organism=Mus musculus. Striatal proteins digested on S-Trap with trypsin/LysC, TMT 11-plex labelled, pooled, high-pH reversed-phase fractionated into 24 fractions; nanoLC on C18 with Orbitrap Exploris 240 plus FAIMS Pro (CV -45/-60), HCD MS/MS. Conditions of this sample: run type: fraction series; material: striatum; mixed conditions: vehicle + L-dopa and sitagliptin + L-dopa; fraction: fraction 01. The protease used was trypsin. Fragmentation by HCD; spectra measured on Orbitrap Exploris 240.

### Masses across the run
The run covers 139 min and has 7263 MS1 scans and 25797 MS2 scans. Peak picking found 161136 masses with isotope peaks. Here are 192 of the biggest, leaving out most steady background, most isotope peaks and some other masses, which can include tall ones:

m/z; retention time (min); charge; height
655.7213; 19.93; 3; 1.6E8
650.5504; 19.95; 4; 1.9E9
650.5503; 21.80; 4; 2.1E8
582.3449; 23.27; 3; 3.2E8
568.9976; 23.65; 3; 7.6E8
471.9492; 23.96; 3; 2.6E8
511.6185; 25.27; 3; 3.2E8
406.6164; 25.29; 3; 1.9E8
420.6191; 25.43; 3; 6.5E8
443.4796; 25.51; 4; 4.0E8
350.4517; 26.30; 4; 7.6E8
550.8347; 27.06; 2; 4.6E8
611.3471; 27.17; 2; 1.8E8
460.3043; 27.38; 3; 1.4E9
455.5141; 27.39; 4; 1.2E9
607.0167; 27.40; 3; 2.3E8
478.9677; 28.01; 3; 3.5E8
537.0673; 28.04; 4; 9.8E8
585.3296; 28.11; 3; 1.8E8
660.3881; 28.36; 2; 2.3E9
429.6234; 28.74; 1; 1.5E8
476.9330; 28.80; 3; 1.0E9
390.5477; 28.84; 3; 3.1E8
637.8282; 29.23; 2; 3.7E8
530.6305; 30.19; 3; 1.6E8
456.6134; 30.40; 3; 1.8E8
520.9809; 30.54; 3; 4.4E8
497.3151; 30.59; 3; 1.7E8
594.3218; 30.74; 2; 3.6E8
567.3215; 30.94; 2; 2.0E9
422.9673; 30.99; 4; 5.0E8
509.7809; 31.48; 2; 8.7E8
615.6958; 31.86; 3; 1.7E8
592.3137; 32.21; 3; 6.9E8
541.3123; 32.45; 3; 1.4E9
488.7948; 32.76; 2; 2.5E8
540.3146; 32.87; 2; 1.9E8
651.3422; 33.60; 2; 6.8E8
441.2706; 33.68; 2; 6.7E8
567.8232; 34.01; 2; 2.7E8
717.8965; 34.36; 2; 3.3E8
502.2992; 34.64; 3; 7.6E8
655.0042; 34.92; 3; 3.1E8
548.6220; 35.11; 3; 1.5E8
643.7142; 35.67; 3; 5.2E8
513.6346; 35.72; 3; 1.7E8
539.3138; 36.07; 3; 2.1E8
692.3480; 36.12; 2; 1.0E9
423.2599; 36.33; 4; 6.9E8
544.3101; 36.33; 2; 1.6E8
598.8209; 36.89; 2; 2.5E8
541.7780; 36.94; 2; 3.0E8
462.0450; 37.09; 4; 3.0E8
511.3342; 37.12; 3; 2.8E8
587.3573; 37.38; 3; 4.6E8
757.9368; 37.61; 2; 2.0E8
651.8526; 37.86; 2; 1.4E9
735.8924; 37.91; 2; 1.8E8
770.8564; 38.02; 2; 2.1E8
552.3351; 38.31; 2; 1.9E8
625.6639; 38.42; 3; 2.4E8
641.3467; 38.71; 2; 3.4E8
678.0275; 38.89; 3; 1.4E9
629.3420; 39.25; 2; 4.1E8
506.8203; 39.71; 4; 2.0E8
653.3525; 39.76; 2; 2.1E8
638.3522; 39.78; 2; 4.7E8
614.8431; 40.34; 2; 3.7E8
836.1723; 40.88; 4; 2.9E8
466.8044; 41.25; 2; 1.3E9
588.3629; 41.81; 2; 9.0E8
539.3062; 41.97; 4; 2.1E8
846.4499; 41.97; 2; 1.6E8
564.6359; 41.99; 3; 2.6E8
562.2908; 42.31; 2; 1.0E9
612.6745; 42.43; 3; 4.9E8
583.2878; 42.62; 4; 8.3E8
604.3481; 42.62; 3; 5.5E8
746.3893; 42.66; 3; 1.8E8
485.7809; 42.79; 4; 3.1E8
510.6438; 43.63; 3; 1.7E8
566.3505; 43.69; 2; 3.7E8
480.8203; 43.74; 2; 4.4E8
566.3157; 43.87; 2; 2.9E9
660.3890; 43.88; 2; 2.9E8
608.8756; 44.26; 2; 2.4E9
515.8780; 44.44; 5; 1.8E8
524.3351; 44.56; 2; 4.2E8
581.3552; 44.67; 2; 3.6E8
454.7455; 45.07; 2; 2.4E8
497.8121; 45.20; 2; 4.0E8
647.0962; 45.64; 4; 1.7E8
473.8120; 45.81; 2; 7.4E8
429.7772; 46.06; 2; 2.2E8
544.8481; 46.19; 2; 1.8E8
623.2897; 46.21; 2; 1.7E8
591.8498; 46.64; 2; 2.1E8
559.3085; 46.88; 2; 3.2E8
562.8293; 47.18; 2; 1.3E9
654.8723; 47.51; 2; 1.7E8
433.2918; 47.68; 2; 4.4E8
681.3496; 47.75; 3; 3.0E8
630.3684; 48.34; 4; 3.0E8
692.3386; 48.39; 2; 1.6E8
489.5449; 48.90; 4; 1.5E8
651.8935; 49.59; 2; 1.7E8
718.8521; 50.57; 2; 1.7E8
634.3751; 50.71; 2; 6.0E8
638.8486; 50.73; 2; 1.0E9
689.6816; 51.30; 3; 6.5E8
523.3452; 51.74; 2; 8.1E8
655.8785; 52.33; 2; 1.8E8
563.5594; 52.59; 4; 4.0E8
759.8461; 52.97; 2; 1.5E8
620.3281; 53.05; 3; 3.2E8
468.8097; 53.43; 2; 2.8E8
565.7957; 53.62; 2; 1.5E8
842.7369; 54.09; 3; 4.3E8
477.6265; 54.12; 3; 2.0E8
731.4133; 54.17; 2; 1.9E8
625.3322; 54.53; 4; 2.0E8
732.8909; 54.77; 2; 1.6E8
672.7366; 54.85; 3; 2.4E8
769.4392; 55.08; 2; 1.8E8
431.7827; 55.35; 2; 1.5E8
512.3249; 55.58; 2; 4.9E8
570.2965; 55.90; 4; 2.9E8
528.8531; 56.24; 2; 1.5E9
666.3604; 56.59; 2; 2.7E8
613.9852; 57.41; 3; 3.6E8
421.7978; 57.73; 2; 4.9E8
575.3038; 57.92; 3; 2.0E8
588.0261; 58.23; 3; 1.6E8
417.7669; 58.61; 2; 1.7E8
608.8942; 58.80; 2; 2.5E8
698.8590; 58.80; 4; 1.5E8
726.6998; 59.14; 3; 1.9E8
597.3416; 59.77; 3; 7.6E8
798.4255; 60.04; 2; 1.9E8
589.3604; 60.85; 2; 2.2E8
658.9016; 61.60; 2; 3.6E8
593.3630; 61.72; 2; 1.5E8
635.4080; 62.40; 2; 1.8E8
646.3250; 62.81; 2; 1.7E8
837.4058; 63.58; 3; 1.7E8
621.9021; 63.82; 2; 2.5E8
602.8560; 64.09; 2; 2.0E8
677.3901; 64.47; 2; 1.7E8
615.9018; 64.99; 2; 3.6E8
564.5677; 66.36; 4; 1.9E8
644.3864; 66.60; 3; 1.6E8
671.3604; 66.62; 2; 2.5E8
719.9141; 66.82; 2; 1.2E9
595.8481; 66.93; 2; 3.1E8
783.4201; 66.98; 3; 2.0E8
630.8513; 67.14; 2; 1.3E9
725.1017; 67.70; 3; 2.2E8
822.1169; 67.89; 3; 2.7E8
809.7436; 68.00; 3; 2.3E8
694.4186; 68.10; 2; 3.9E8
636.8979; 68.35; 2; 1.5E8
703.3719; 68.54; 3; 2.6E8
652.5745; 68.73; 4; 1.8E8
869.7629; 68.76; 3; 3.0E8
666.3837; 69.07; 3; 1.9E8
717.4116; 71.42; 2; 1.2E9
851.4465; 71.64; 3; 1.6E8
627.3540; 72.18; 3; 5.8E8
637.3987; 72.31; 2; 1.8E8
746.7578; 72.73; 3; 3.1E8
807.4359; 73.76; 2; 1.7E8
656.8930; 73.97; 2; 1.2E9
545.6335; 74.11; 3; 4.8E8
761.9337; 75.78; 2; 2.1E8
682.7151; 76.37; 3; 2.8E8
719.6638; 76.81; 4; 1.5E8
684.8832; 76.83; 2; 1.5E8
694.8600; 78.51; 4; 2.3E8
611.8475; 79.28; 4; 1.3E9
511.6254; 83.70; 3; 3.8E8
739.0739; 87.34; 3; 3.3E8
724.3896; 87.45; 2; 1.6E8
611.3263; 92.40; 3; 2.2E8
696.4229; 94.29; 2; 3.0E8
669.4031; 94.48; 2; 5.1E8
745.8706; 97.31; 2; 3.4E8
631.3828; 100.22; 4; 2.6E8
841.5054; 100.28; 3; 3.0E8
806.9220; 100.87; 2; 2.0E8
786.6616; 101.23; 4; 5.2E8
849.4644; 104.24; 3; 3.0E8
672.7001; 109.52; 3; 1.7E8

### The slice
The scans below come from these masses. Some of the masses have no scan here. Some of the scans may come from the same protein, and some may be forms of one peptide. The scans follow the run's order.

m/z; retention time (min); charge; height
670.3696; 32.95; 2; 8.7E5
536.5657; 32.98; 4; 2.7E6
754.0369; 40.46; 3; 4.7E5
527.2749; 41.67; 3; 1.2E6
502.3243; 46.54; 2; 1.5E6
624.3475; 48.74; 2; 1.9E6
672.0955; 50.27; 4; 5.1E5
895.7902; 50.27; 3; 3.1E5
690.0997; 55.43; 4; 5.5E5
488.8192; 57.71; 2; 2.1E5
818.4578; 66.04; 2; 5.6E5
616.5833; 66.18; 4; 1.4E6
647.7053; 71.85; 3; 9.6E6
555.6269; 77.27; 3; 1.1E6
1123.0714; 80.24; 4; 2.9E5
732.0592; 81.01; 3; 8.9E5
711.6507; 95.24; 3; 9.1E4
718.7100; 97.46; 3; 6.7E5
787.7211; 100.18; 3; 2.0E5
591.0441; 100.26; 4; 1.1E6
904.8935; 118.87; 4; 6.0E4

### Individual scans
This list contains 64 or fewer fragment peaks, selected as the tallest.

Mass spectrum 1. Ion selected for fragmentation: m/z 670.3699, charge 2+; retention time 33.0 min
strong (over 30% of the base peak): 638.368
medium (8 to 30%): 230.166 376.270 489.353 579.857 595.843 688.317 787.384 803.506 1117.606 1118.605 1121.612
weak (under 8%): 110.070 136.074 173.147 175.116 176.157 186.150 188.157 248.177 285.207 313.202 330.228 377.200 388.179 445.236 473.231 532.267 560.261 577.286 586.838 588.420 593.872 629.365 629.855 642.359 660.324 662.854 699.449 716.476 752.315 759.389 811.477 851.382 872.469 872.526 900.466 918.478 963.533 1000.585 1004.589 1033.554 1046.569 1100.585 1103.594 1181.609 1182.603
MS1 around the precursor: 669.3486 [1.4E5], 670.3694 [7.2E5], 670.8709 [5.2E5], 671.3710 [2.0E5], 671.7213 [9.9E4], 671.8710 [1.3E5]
Call: (+229.16)-M(+15.99)C(+57.02)SQVLK(+229.16)
Reliability: probable, 90%
From: NACHT and WD repeat domain-containing protein 2 (Nwd2, Q6P5U7)
What each peak is:
376.27  y1
489.35  y2
588.42  y3
716.48  y4
803.51  y5
963.53  y6
377.20  b1
752.32  b4
851.38  b5
699.45  y4-NH3
473.23  b2-CH4SO
560.26  b3-CH4SO
688.32  b4-CH4SO
787.38  b5-CH4SO
900.47  b6-CH4SO
638.37  p-CH4SO 2+
230.17  cleaved tag

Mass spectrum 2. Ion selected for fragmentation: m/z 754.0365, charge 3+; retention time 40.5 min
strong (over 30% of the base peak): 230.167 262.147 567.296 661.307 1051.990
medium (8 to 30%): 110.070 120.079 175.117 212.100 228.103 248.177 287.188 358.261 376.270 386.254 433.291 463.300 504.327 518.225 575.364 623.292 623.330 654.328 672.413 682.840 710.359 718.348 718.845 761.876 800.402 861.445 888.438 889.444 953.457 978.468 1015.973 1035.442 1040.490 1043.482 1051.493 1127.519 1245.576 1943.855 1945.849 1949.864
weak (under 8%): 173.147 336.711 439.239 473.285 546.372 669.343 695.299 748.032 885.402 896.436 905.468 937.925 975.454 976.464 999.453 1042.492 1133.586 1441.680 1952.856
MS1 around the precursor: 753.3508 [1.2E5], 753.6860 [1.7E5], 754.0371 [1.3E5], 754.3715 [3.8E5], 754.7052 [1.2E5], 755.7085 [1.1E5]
Call: (+229.16)-GVC(+57.02)DK(+229.16)DSSGWSC(+57.02)SK(+229.16)
Reliability: confident, 99%
From: ATP-dependent RNA helicase DDX3Y (Ddx3y, Q62095)
What each peak is:
376.27  y1
463.30  y2
623.33  y3
710.36  y4
896.44  y5
953.46  y6
1040.49  y7
1127.52  y8
800.40  y10 2+
937.93  y12 2+
287.19  b1
386.25  b2
661.31  b4
1133.59  b6
567.30  b6 2+
654.33  b8 2+
682.84  b9 2+
358.26  a2
748.03  p-H2O 3+
230.17  cleaved tag

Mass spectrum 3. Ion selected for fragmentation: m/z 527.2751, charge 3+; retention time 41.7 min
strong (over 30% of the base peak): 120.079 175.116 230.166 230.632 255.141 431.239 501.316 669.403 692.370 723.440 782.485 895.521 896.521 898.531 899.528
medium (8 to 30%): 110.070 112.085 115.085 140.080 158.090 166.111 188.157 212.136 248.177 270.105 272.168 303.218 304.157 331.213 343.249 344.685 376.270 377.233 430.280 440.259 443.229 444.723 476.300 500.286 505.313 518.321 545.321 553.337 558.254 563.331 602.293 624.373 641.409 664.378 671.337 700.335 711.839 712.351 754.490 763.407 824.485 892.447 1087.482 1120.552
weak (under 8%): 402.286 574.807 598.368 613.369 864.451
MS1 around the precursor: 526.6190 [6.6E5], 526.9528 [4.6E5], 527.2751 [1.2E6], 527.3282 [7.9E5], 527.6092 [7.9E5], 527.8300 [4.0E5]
Call: (+229.16)-FVSEAELDERR
Reliability: confident, 99%
From: PSME3-interacting protein (Psme3ip1, Q91WE2)
What each peak is:
175.12  y1
331.21  y2
166.11  y2 2+
230.63  y3 2+
344.69  y5 2+
444.72  y7 2+
602.29  y10 2+
377.23  b1
476.30  b2
563.33  b3
692.37  b4
763.41  b5
892.45  b6
1120.55  b8
158.09  y1-NH3
443.23  y3-NH3
558.25  y4-NH3
671.34  y5-NH3
1087.48  y9-NH3
545.32  b3-H2O
664.38  a4
864.45  a6
112.09  imm(R-NH3)
120.08  imm(F)
230.17  cleaved tag

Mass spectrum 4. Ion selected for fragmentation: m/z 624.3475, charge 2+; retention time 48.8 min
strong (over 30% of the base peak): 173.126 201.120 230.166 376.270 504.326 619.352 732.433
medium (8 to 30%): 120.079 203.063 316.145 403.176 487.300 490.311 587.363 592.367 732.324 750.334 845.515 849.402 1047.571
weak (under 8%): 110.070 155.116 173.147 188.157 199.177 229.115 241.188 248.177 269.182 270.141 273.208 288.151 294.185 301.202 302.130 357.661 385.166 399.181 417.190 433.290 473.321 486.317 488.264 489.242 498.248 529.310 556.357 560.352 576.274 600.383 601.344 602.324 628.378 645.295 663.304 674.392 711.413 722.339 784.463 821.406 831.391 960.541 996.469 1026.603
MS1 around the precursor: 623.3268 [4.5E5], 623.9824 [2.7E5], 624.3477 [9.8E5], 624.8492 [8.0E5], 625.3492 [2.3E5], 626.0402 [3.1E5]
Call: TVSDLIDQK(+229.16)
Reliability: confident, 99%
From: Eukaryotic translation initiation factor 3 subunit L (Eif3l, Q8QZY1)
What each peak is:
376.27  y1
504.33  y2
619.35  y3
732.43  y4
845.52  y5
960.54  y6
1047.57  y7
201.12  b2
288.15  b3
403.18  b4
486.32  y2-H2O
487.30  y2-NH3
601.34  y3-H2O
602.32  y3-NH3
270.14  b3-H2O
385.17  b4-H2O
498.25  b5-H2O
173.13  a2
203.06  internal SD
229.12  internal DL
302.13  internal VSD
316.15  internal SDL
230.17  cleaved tag

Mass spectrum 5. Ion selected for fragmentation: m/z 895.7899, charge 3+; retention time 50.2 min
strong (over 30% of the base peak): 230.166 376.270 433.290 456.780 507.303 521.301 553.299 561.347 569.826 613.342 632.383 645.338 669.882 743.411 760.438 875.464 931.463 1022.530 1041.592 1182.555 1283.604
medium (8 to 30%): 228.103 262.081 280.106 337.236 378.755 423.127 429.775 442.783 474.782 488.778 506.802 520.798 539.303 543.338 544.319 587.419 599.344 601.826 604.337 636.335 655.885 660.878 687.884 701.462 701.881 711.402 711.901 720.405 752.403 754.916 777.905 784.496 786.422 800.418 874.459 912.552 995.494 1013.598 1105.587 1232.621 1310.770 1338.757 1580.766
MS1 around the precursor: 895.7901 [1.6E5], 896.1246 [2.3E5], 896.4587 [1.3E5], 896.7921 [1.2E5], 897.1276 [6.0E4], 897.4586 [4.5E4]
Call: (+229.16)-K(+229.16)NM(+15.99)QEPSLTC(+57.02)FDQAQGK(+229.16)
Reliability: confident, 99%
From: Regulator of G-protein signaling 8 (Rgs8, Q8BXT1)
What each peak is:
376.27  y1
433.29  y2
561.35  y3
632.38  y4
760.44  y5
875.46  y6
1022.53  y7
1182.56  y8
1283.60  y9
1580.77  y12
587.42  b1
701.46  b2
488.78  b4 2+
1105.59  b5
553.30  b5 2+
601.83  b6 2+
645.34  b7 2+
701.88  b8 2+
752.40  b9 2+
543.34  y3-H2O
544.32  y3-NH3
743.41  y5-NH3
784.50  b3-CH4SO
912.55  b4-CH4SO
1041.59  b5-CH4SO
636.34  b7-H2O 2+
1338.76  b8-CH4SO
874.46  p-CH4SO 3+
262.08  internal NM(+15.99)
423.13  internal C(+57.02)FD
230.17  cleaved tag

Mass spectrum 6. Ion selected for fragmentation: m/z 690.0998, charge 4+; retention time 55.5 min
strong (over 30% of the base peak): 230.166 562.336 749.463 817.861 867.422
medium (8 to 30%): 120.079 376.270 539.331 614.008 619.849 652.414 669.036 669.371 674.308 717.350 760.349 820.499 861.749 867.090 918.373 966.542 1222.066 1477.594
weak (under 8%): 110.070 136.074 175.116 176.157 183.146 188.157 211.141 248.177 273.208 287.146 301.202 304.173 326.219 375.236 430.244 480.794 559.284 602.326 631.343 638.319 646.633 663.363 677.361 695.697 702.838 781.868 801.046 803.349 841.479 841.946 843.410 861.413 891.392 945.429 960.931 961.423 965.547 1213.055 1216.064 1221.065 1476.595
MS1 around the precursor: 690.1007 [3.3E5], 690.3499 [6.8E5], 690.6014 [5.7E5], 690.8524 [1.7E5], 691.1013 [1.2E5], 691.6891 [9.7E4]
Call: (+229.16)-AEEDEDK(+229.16)EDDFRAPLYK(+229.16)
Reliability: confident, 99%
From: Palmitoyltransferase ZDHHC5 (Zdhhc5, Q8VDZ4)
What each peak is:
376.27  y1
539.33  y2
652.41  y3
749.46  y4
375.24  y4 2+
820.50  y5
562.34  y7 2+
619.85  y8 2+
677.36  y9 2+
614.01  y11 3+
301.20  b1
430.24  b2
559.28  b3
674.31  b4
803.35  b5
918.37  b6
638.32  b7 2+
702.84  b8 2+
760.35  b9 2+
817.86  b10 2+
891.39  b11 2+
646.63  b12 3+
960.93  b12-NH3 2+
273.21  a1
183.15  internal PL-CO
211.14  internal PL
304.17  internal FR
602.33  internal EDK(+229.16)
717.35  internal DEDK(+229.16)
120.08  imm(F)
136.07  imm(Y)
230.17  cleaved tag

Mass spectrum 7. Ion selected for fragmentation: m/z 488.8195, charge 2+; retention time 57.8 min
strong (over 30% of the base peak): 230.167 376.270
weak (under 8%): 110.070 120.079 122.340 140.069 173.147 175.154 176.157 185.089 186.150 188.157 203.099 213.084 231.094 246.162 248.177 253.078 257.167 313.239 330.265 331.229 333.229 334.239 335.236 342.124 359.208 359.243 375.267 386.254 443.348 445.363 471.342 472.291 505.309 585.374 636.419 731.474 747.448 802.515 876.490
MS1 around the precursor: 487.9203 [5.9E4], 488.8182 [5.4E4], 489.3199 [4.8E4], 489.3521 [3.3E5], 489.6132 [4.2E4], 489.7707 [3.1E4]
Call: no reliable match

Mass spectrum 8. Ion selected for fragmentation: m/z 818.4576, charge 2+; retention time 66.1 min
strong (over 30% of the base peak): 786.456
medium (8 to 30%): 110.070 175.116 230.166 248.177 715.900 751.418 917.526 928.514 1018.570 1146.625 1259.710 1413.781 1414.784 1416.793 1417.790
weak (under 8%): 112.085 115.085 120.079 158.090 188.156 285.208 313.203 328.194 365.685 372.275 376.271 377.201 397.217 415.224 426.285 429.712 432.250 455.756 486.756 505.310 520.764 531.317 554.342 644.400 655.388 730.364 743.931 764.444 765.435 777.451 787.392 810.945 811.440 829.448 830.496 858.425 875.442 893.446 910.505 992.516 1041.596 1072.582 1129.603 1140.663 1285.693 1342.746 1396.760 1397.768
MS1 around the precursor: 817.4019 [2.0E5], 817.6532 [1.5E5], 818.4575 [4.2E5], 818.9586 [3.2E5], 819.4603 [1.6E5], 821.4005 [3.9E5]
Call: (+229.16)-M(+15.99)LQTSSVLVSGLR
Reliability: confident, 99%
From: Ubiquitin-like modifier-activating enzyme 1 (Uba1, Q02053)
What each peak is:
175.12  y1
432.25  y4
531.32  y5
644.40  y6
830.50  y8
917.53  y9
1018.57  y10
1146.63  y11
1259.71  y12
377.20  b1
893.45  b6
992.52  b7
158.09  y1-NH3
328.19  y3-NH3
415.22  y4-NH3
1129.60  y11-NH3
426.29  b2-CH4SO
554.34  b3-CH4SO
655.39  b4-CH4SO
829.45  b6-CH4SO
875.44  b6-H2O
928.51  b7-CH4SO
1041.60  b8-CH4SO
1140.66  b9-CH4SO
786.46  p-CH4SO 2+
112.09  imm(R-NH3)
230.17  cleaved tag

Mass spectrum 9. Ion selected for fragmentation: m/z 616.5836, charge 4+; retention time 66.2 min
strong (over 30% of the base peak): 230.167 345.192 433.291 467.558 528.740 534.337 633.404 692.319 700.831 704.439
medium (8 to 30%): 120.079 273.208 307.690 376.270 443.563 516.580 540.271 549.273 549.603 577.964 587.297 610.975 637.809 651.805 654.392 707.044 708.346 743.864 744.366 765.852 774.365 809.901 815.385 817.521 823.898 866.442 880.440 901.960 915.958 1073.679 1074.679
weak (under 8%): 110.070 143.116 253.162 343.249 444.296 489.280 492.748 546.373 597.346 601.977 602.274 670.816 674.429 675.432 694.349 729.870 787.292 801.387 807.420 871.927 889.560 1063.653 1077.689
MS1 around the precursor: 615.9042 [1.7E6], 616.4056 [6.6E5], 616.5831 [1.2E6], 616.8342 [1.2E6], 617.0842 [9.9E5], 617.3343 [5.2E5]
Call: (+229.16)-DIRPEC(+57.02)REDFVLAVTGK(+229.16)
Reliability: confident, 99%
From: Isoform 2 of Nuclear factor 1 C-type (Nfic, P70255-2) (or a close relative)
What each peak is:
376.27  y1
433.29  y2
534.34  y3
633.40  y4
704.44  y5
817.52  y6
1063.65  y8
707.04  y16 3+
345.19  b1
307.69  b3 2+
700.83  b9 2+
467.56  b9 3+
774.37  b10 2+
516.58  b10 3+
823.90  b11 2+
549.60  b11 3+
880.44  b12 2+
587.30  b12 3+
915.96  b13 2+
610.98  b13 3+
597.35  b3-NH3
692.32  b9-NH3 2+
765.85  b10-NH3 2+
815.39  b11-NH3 2+
871.93  b12-NH3 2+
787.29  internal PEC(+57.02)RED
120.08  imm(F)
230.17  cleaved tag

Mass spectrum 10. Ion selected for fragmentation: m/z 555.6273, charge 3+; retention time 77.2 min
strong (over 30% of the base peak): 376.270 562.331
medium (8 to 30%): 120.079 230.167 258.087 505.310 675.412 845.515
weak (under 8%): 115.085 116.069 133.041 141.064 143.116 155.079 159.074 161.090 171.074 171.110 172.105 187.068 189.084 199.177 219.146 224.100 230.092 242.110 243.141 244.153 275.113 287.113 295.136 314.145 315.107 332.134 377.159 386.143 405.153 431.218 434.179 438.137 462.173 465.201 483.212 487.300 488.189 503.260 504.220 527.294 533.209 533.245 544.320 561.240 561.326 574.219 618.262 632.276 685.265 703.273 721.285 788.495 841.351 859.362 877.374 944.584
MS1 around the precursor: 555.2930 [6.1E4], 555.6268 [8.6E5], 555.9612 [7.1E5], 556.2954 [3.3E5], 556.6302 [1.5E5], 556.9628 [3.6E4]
Call: TSAGPC(+57.02)FVGLLGEK(+229.16)
Reliability: confident, 99%
From: NACHT and WD repeat domain-containing protein 2 (Nwd2, Q6P5U7)
What each peak is:
376.27  y1
505.31  y2
562.33  y3
675.41  y4
788.50  y5
845.52  y6
944.58  y7
189.08  b2
574.22  b6
721.29  b7
877.37  b9
487.30  y2-H2O
244.15  y2-H2O 2+
544.32  y3-H2O
171.07  b2-H2O
242.11  b3-H2O
703.27  b7-H2O
859.36  b9-H2O
161.09  a2
141.06  internal SA-H2O
143.12  internal GL-CO
155.08  internal GP
159.07  internal SA
171.11  internal GL
187.07  internal GE
230.09  internal PC(+57.02)-CO
258.09  internal PC(+57.02)
315.11  internal GPC(+57.02)
386.14  internal AGPC(+57.02)
405.15  internal PC(+57.02)F
462.17  internal GPC(+57.02)F
504.22  internal PC(+57.02)FV
561.24  internal PC(+57.02)FVG
120.08  imm(F)
133.04  imm(C(cam))
230.17  cleaved tag

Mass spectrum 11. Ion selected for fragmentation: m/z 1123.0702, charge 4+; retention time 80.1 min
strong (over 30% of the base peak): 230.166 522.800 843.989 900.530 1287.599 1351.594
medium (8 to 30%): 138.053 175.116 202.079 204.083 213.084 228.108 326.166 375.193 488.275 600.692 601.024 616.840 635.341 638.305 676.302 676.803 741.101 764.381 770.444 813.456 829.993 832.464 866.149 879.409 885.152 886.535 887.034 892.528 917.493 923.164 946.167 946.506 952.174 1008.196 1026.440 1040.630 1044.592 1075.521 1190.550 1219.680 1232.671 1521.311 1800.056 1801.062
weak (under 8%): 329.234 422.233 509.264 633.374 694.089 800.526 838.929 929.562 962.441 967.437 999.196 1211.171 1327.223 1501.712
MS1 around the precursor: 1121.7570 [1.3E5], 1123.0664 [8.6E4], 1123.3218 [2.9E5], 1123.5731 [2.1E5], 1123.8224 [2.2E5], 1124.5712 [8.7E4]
Call: (+229.16)-VNK(+229.16)EDTSPK(+229.16)LPPLNSETGGNSANVPDLM(+15.99)DEFIAER selected as M+1
Reliability: likely, 70%
Also possible: (+229.16)-VNK(+229.16)EDTSPK(+229.16)LPPLN(+0.98)SETGGNSANVPDLM(+15.99)DEFIAER, unlikely, 15%
The extra dalton could be deamidation or an isotope peak.
From: Ral GTPase-activating protein subunit alpha-1 (Ralgapa1, Q6GYP7)
What each peak is, assuming the first:
175.12  y1
375.19  y3
488.28  y4
635.34  y5
764.38  y6
879.41  y7
1026.44  y8
1351.59  y11
676.30  y11 2+
329.23  b1
800.53  b3
929.56  b4
1044.59  b5
522.80  b5 2+
1232.67  b7
616.84  b7 2+
843.99  b9 2+
1800.06  b10
900.53  b10 2+
600.69  b10 3+
741.10  b14 3+
962.44  y8-CH4SO
1075.52  y9-CH4SO
1190.55  y10-CH4SO
1287.60  y11-CH4SO
202.08  internal NS
213.08  internal PD
326.17  internal PDL
422.23  internal PPLN
509.26  internal PPLNS
638.31  internal PPLNSE
230.17  cleaved tag
601.02  b10 3+ iso1
676.80  y11 2+ iso1
1801.06  b10 iso1

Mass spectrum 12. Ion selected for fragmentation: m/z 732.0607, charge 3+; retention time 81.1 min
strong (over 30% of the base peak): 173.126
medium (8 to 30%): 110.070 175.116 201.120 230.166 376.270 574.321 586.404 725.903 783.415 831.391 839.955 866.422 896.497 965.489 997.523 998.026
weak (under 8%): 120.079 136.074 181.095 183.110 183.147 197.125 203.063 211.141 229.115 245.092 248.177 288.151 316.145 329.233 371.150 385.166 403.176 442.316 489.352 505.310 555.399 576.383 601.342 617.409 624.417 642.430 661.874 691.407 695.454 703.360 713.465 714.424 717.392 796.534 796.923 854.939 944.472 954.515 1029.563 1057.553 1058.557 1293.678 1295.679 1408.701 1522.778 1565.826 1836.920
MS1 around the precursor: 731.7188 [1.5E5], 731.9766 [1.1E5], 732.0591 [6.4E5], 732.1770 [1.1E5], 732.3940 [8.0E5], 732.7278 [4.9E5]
Against scan 4, the neutral mass is about 946.48 Da heavier. Recurring here: that scan's b2, b3 and b4. Shifted by that mass: that scan's y3 to 1565.83 (y11 here).
Call: TVSDLIDQK(+229.16)VYELQASR
Reliability: confident, 99%
From: Eukaryotic translation initiation factor 3 subunit L (Eif3l, Q8QZY1)
What each peak is:
175.12  y1
574.32  y5
703.36  y6
866.42  y7
965.49  y8
661.87  y9 2+
725.90  y10 2+
1565.83  y11
783.42  y11 2+
839.96  y12 2+
896.50  y13 2+
997.52  y15 2+
201.12  b2
288.15  b3
403.18  b4
717.39  y10-NH3 2+
183.11  b2-H2O
385.17  b4-H2O
173.13  a2
203.06  internal SD
229.12  internal DL
316.15  internal SDL
601.34  internal DQK(+229.16)
714.42  internal IDQK(+229.16)
136.07  imm(Y)
230.17  cleaved tag
998.03  y15 2+ iso1

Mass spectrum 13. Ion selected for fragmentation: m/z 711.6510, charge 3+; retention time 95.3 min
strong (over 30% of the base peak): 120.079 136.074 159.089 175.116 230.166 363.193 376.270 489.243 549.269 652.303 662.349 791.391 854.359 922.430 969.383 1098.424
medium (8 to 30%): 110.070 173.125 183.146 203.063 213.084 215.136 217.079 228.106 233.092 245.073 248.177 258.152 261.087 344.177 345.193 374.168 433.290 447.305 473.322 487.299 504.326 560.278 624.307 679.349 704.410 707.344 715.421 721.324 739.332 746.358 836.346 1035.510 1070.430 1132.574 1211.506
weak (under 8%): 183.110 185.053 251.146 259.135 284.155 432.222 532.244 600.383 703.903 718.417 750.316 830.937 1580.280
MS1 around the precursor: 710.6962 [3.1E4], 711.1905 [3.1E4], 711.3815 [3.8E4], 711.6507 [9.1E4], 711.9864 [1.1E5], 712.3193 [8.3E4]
Call: (+229.16)-DSGYSDDEIMELWSTR
Reliability: confident, 99%
From: Pogo transposable element with ZNF domain (Pogz, Q8BZH4)
What each peak is:
175.12  y1
363.19  y3
549.27  y4
662.35  y5
791.39  y6
922.43  y7
1035.51  y8
345.19  b1
432.22  b2
489.24  b3
652.30  b4
739.33  b5
854.36  b6
969.38  b7
1098.42  b8
1211.51  b9
258.15  y2-H2O
259.14  y2-NH3
532.24  y4-NH3
721.32  b5-H2O
836.35  b6-H2O
624.31  a4
1070.43  a8
185.05  internal SD-H2O
203.06  internal SD
217.08  internal DE-CO
233.09  internal ME-CO
245.07  internal DE
261.09  internal ME
374.17  internal EIM
136.07  imm(Y)
159.09  imm(W)
230.17  cleaved tag

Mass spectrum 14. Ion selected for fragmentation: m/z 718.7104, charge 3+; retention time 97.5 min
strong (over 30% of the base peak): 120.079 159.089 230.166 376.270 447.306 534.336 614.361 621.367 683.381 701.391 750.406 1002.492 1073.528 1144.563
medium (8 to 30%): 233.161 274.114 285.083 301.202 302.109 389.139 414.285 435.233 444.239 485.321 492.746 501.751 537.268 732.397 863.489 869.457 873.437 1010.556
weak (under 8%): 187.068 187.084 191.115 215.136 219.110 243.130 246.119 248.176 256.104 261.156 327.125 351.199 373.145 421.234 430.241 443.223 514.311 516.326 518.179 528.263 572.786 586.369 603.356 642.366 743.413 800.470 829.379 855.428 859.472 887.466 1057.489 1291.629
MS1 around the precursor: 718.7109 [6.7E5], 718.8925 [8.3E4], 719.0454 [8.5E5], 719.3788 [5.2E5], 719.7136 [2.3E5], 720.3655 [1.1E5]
Call: (+229.16)-ALAESWN(+0.98)AAFLESSAK(+229.16)
Reliability: confident, 99%
From: GTP-binding protein Rheb (Rheb, Q921J2)
What each peak is:
376.27  y1
447.31  y2
534.34  y3
621.37  y4
750.41  y5
863.49  y6
1010.56  y7
301.20  b1
414.29  b2
485.32  b3
614.36  b4
701.39  b5
887.47  b6
1002.49  b7
1073.53  b8
1144.56  b9
1291.63  b10
516.33  y3-H2O
603.36  y4-H2O
732.40  y5-H2O
683.38  b5-H2O
869.46  b6-H2O
586.37  a4
859.47  a6
187.07  internal N(+0.98)A
191.12  internal AF-CO
215.14  internal LE-CO
219.11  internal AF
233.16  internal FL-CO
243.13  internal LE
246.12  internal SW-CO
256.10  internal SW-H2O
261.16  internal FL
274.11  internal SW
302.11  internal WN(+0.98)
373.15  internal WN(+0.98)A
389.14  internal SWN(+0.98)
518.18  internal ESWN(+0.98)
120.08  imm(F)
159.09  imm(W)
230.17  cleaved tag

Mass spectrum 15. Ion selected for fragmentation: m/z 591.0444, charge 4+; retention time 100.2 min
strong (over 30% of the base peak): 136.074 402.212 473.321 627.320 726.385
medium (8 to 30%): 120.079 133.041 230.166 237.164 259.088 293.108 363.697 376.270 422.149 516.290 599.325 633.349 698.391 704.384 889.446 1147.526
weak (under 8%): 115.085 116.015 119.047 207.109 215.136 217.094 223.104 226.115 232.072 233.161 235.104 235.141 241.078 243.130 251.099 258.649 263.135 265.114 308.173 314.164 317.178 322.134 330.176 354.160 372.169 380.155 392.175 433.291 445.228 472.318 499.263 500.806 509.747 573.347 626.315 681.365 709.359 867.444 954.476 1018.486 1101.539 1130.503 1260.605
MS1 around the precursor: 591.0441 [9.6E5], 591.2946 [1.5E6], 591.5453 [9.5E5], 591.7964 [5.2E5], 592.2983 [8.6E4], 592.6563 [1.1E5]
Call: (+229.16)-GDPQVYEELFSYAC(+57.02)PK(+229.16)
Reliability: confident, 99%
From: Eukaryotic translation initiation factor 3 subunit L (Eif3l, Q8QZY1)
What each peak is:
376.27  y1
473.32  y2
237.16  y2 2+
633.35  y3
317.18  y3 2+
704.38  y4
867.44  y5
954.48  y6
1101.54  y7
402.21  b2
499.26  b3
627.32  b4
726.39  b5
889.45  b6
1018.49  b7
1147.53  b8
1260.61  b9
709.36  b5-NH3
1130.50  b8-NH3
599.33  a4
698.39  a5
207.11  internal FS-CO
215.14  internal EL-CO
217.09  internal FS-H2O
223.10  internal SY-CO
226.12  internal PQ
232.07  internal AC(+57.02)
235.10  internal FS
235.14  internal VY-CO
241.08  internal EE-H2O
243.13  internal EL
251.10  internal SY
259.09  internal EE
263.14  internal VY
265.11  internal YE-CO
293.11  internal YE
322.13  internal SYA
354.16  internal EEL-H2O
372.17  internal EEL
392.18  internal VYE
422.15  internal YEE
120.08  imm(F)
133.04  imm(C(cam))
136.07  imm(Y)
230.17  cleaved tag

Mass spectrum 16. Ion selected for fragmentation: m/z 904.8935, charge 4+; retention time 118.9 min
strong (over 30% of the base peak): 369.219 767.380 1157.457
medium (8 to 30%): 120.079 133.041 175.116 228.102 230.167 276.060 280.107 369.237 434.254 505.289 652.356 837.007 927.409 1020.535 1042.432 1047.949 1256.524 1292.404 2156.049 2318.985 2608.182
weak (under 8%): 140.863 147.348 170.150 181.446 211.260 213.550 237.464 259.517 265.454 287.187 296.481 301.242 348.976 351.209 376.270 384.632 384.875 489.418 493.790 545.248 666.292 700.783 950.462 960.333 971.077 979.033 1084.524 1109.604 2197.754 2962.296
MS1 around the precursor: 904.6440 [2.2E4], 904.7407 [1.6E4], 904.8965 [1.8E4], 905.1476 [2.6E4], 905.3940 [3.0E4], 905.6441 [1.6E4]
Call: no peptide assigned

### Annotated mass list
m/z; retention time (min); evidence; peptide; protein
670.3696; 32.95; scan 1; (+229.16)-M(+15.99)C(+57.02)SQVLK(+229.16); Nwd2
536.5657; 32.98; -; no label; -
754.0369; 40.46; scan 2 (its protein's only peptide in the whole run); (+229.16)-GVC(+57.02)DK(+229.16)DSSGWSC(+57.02)SK(+229.16); Ddx3y (rests on one peptide)
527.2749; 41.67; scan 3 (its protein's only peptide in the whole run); (+229.16)-FVSEAELDERR; Psme3ip1 (rests on one peptide)
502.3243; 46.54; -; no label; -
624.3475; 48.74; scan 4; TVSDLIDQK(+229.16); Eif3l
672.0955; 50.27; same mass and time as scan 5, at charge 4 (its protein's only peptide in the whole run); (+229.16)-K(+229.16)NM(+15.99)QEPSLTC(+57.02)FDQAQGK(+229.16); Rgs8 (rests on one peptide)
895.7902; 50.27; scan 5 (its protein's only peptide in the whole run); (+229.16)-K(+229.16)NM(+15.99)QEPSLTC(+57.02)FDQAQGK(+229.16); Rgs8 (rests on one peptide)
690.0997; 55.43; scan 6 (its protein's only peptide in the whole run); (+229.16)-AEEDEDK(+229.16)EDDFRAPLYK(+229.16); Zdhhc5 (rests on one peptide)
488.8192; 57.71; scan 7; no label; -
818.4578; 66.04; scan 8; (+229.16)-M(+15.99)LQTSSVLVSGLR; Uba1
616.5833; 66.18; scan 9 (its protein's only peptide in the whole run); (+229.16)-DIRPEC(+57.02)REDFVLAVTGK(+229.16); Nfic (or a close relative) (rests on one peptide)
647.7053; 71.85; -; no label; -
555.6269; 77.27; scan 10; TSAGPC(+57.02)FVGLLGEK(+229.16); Nwd2
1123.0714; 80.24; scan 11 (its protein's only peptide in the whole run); (+229.16)-VNK(+229.16)EDTSPK(+229.16)LPPLNSETGGNSANVPDLM(+15.99)DEFIAER selected as M+1 (uncertain); Ralgapa1 (rests on one peptide)
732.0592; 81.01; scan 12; TVSDLIDQK(+229.16)VYELQASR; Eif3l
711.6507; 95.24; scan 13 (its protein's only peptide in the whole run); (+229.16)-DSGYSDDEIMELWSTR; Pogz (rests on one peptide)
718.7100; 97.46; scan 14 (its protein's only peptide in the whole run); (+229.16)-ALAESWN(+0.98)AAFLESSAK(+229.16); Rheb (rests on one peptide)
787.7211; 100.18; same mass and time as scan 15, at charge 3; (+229.16)-GDPQVYEELFSYAC(+57.02)PK(+229.16); Eif3l
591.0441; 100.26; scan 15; (+229.16)-GDPQVYEELFSYAC(+57.02)PK(+229.16); Eif3l
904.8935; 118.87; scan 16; no label; -

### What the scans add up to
- Scans 1 and 10: 2 peptides of NACHT and WD repeat domain-containing protein 2 (Nwd2, Q6P5U7). These scans cover residues 112-125 and 576-582 of its 1742 residues.
- Scans 4, 12 and 15: 3 peptides of Eukaryotic translation initiation factor 3 subunit L (Eif3l, Q8QZY1). These scans cover residues 62-78 and 404-419 of its 564 residues.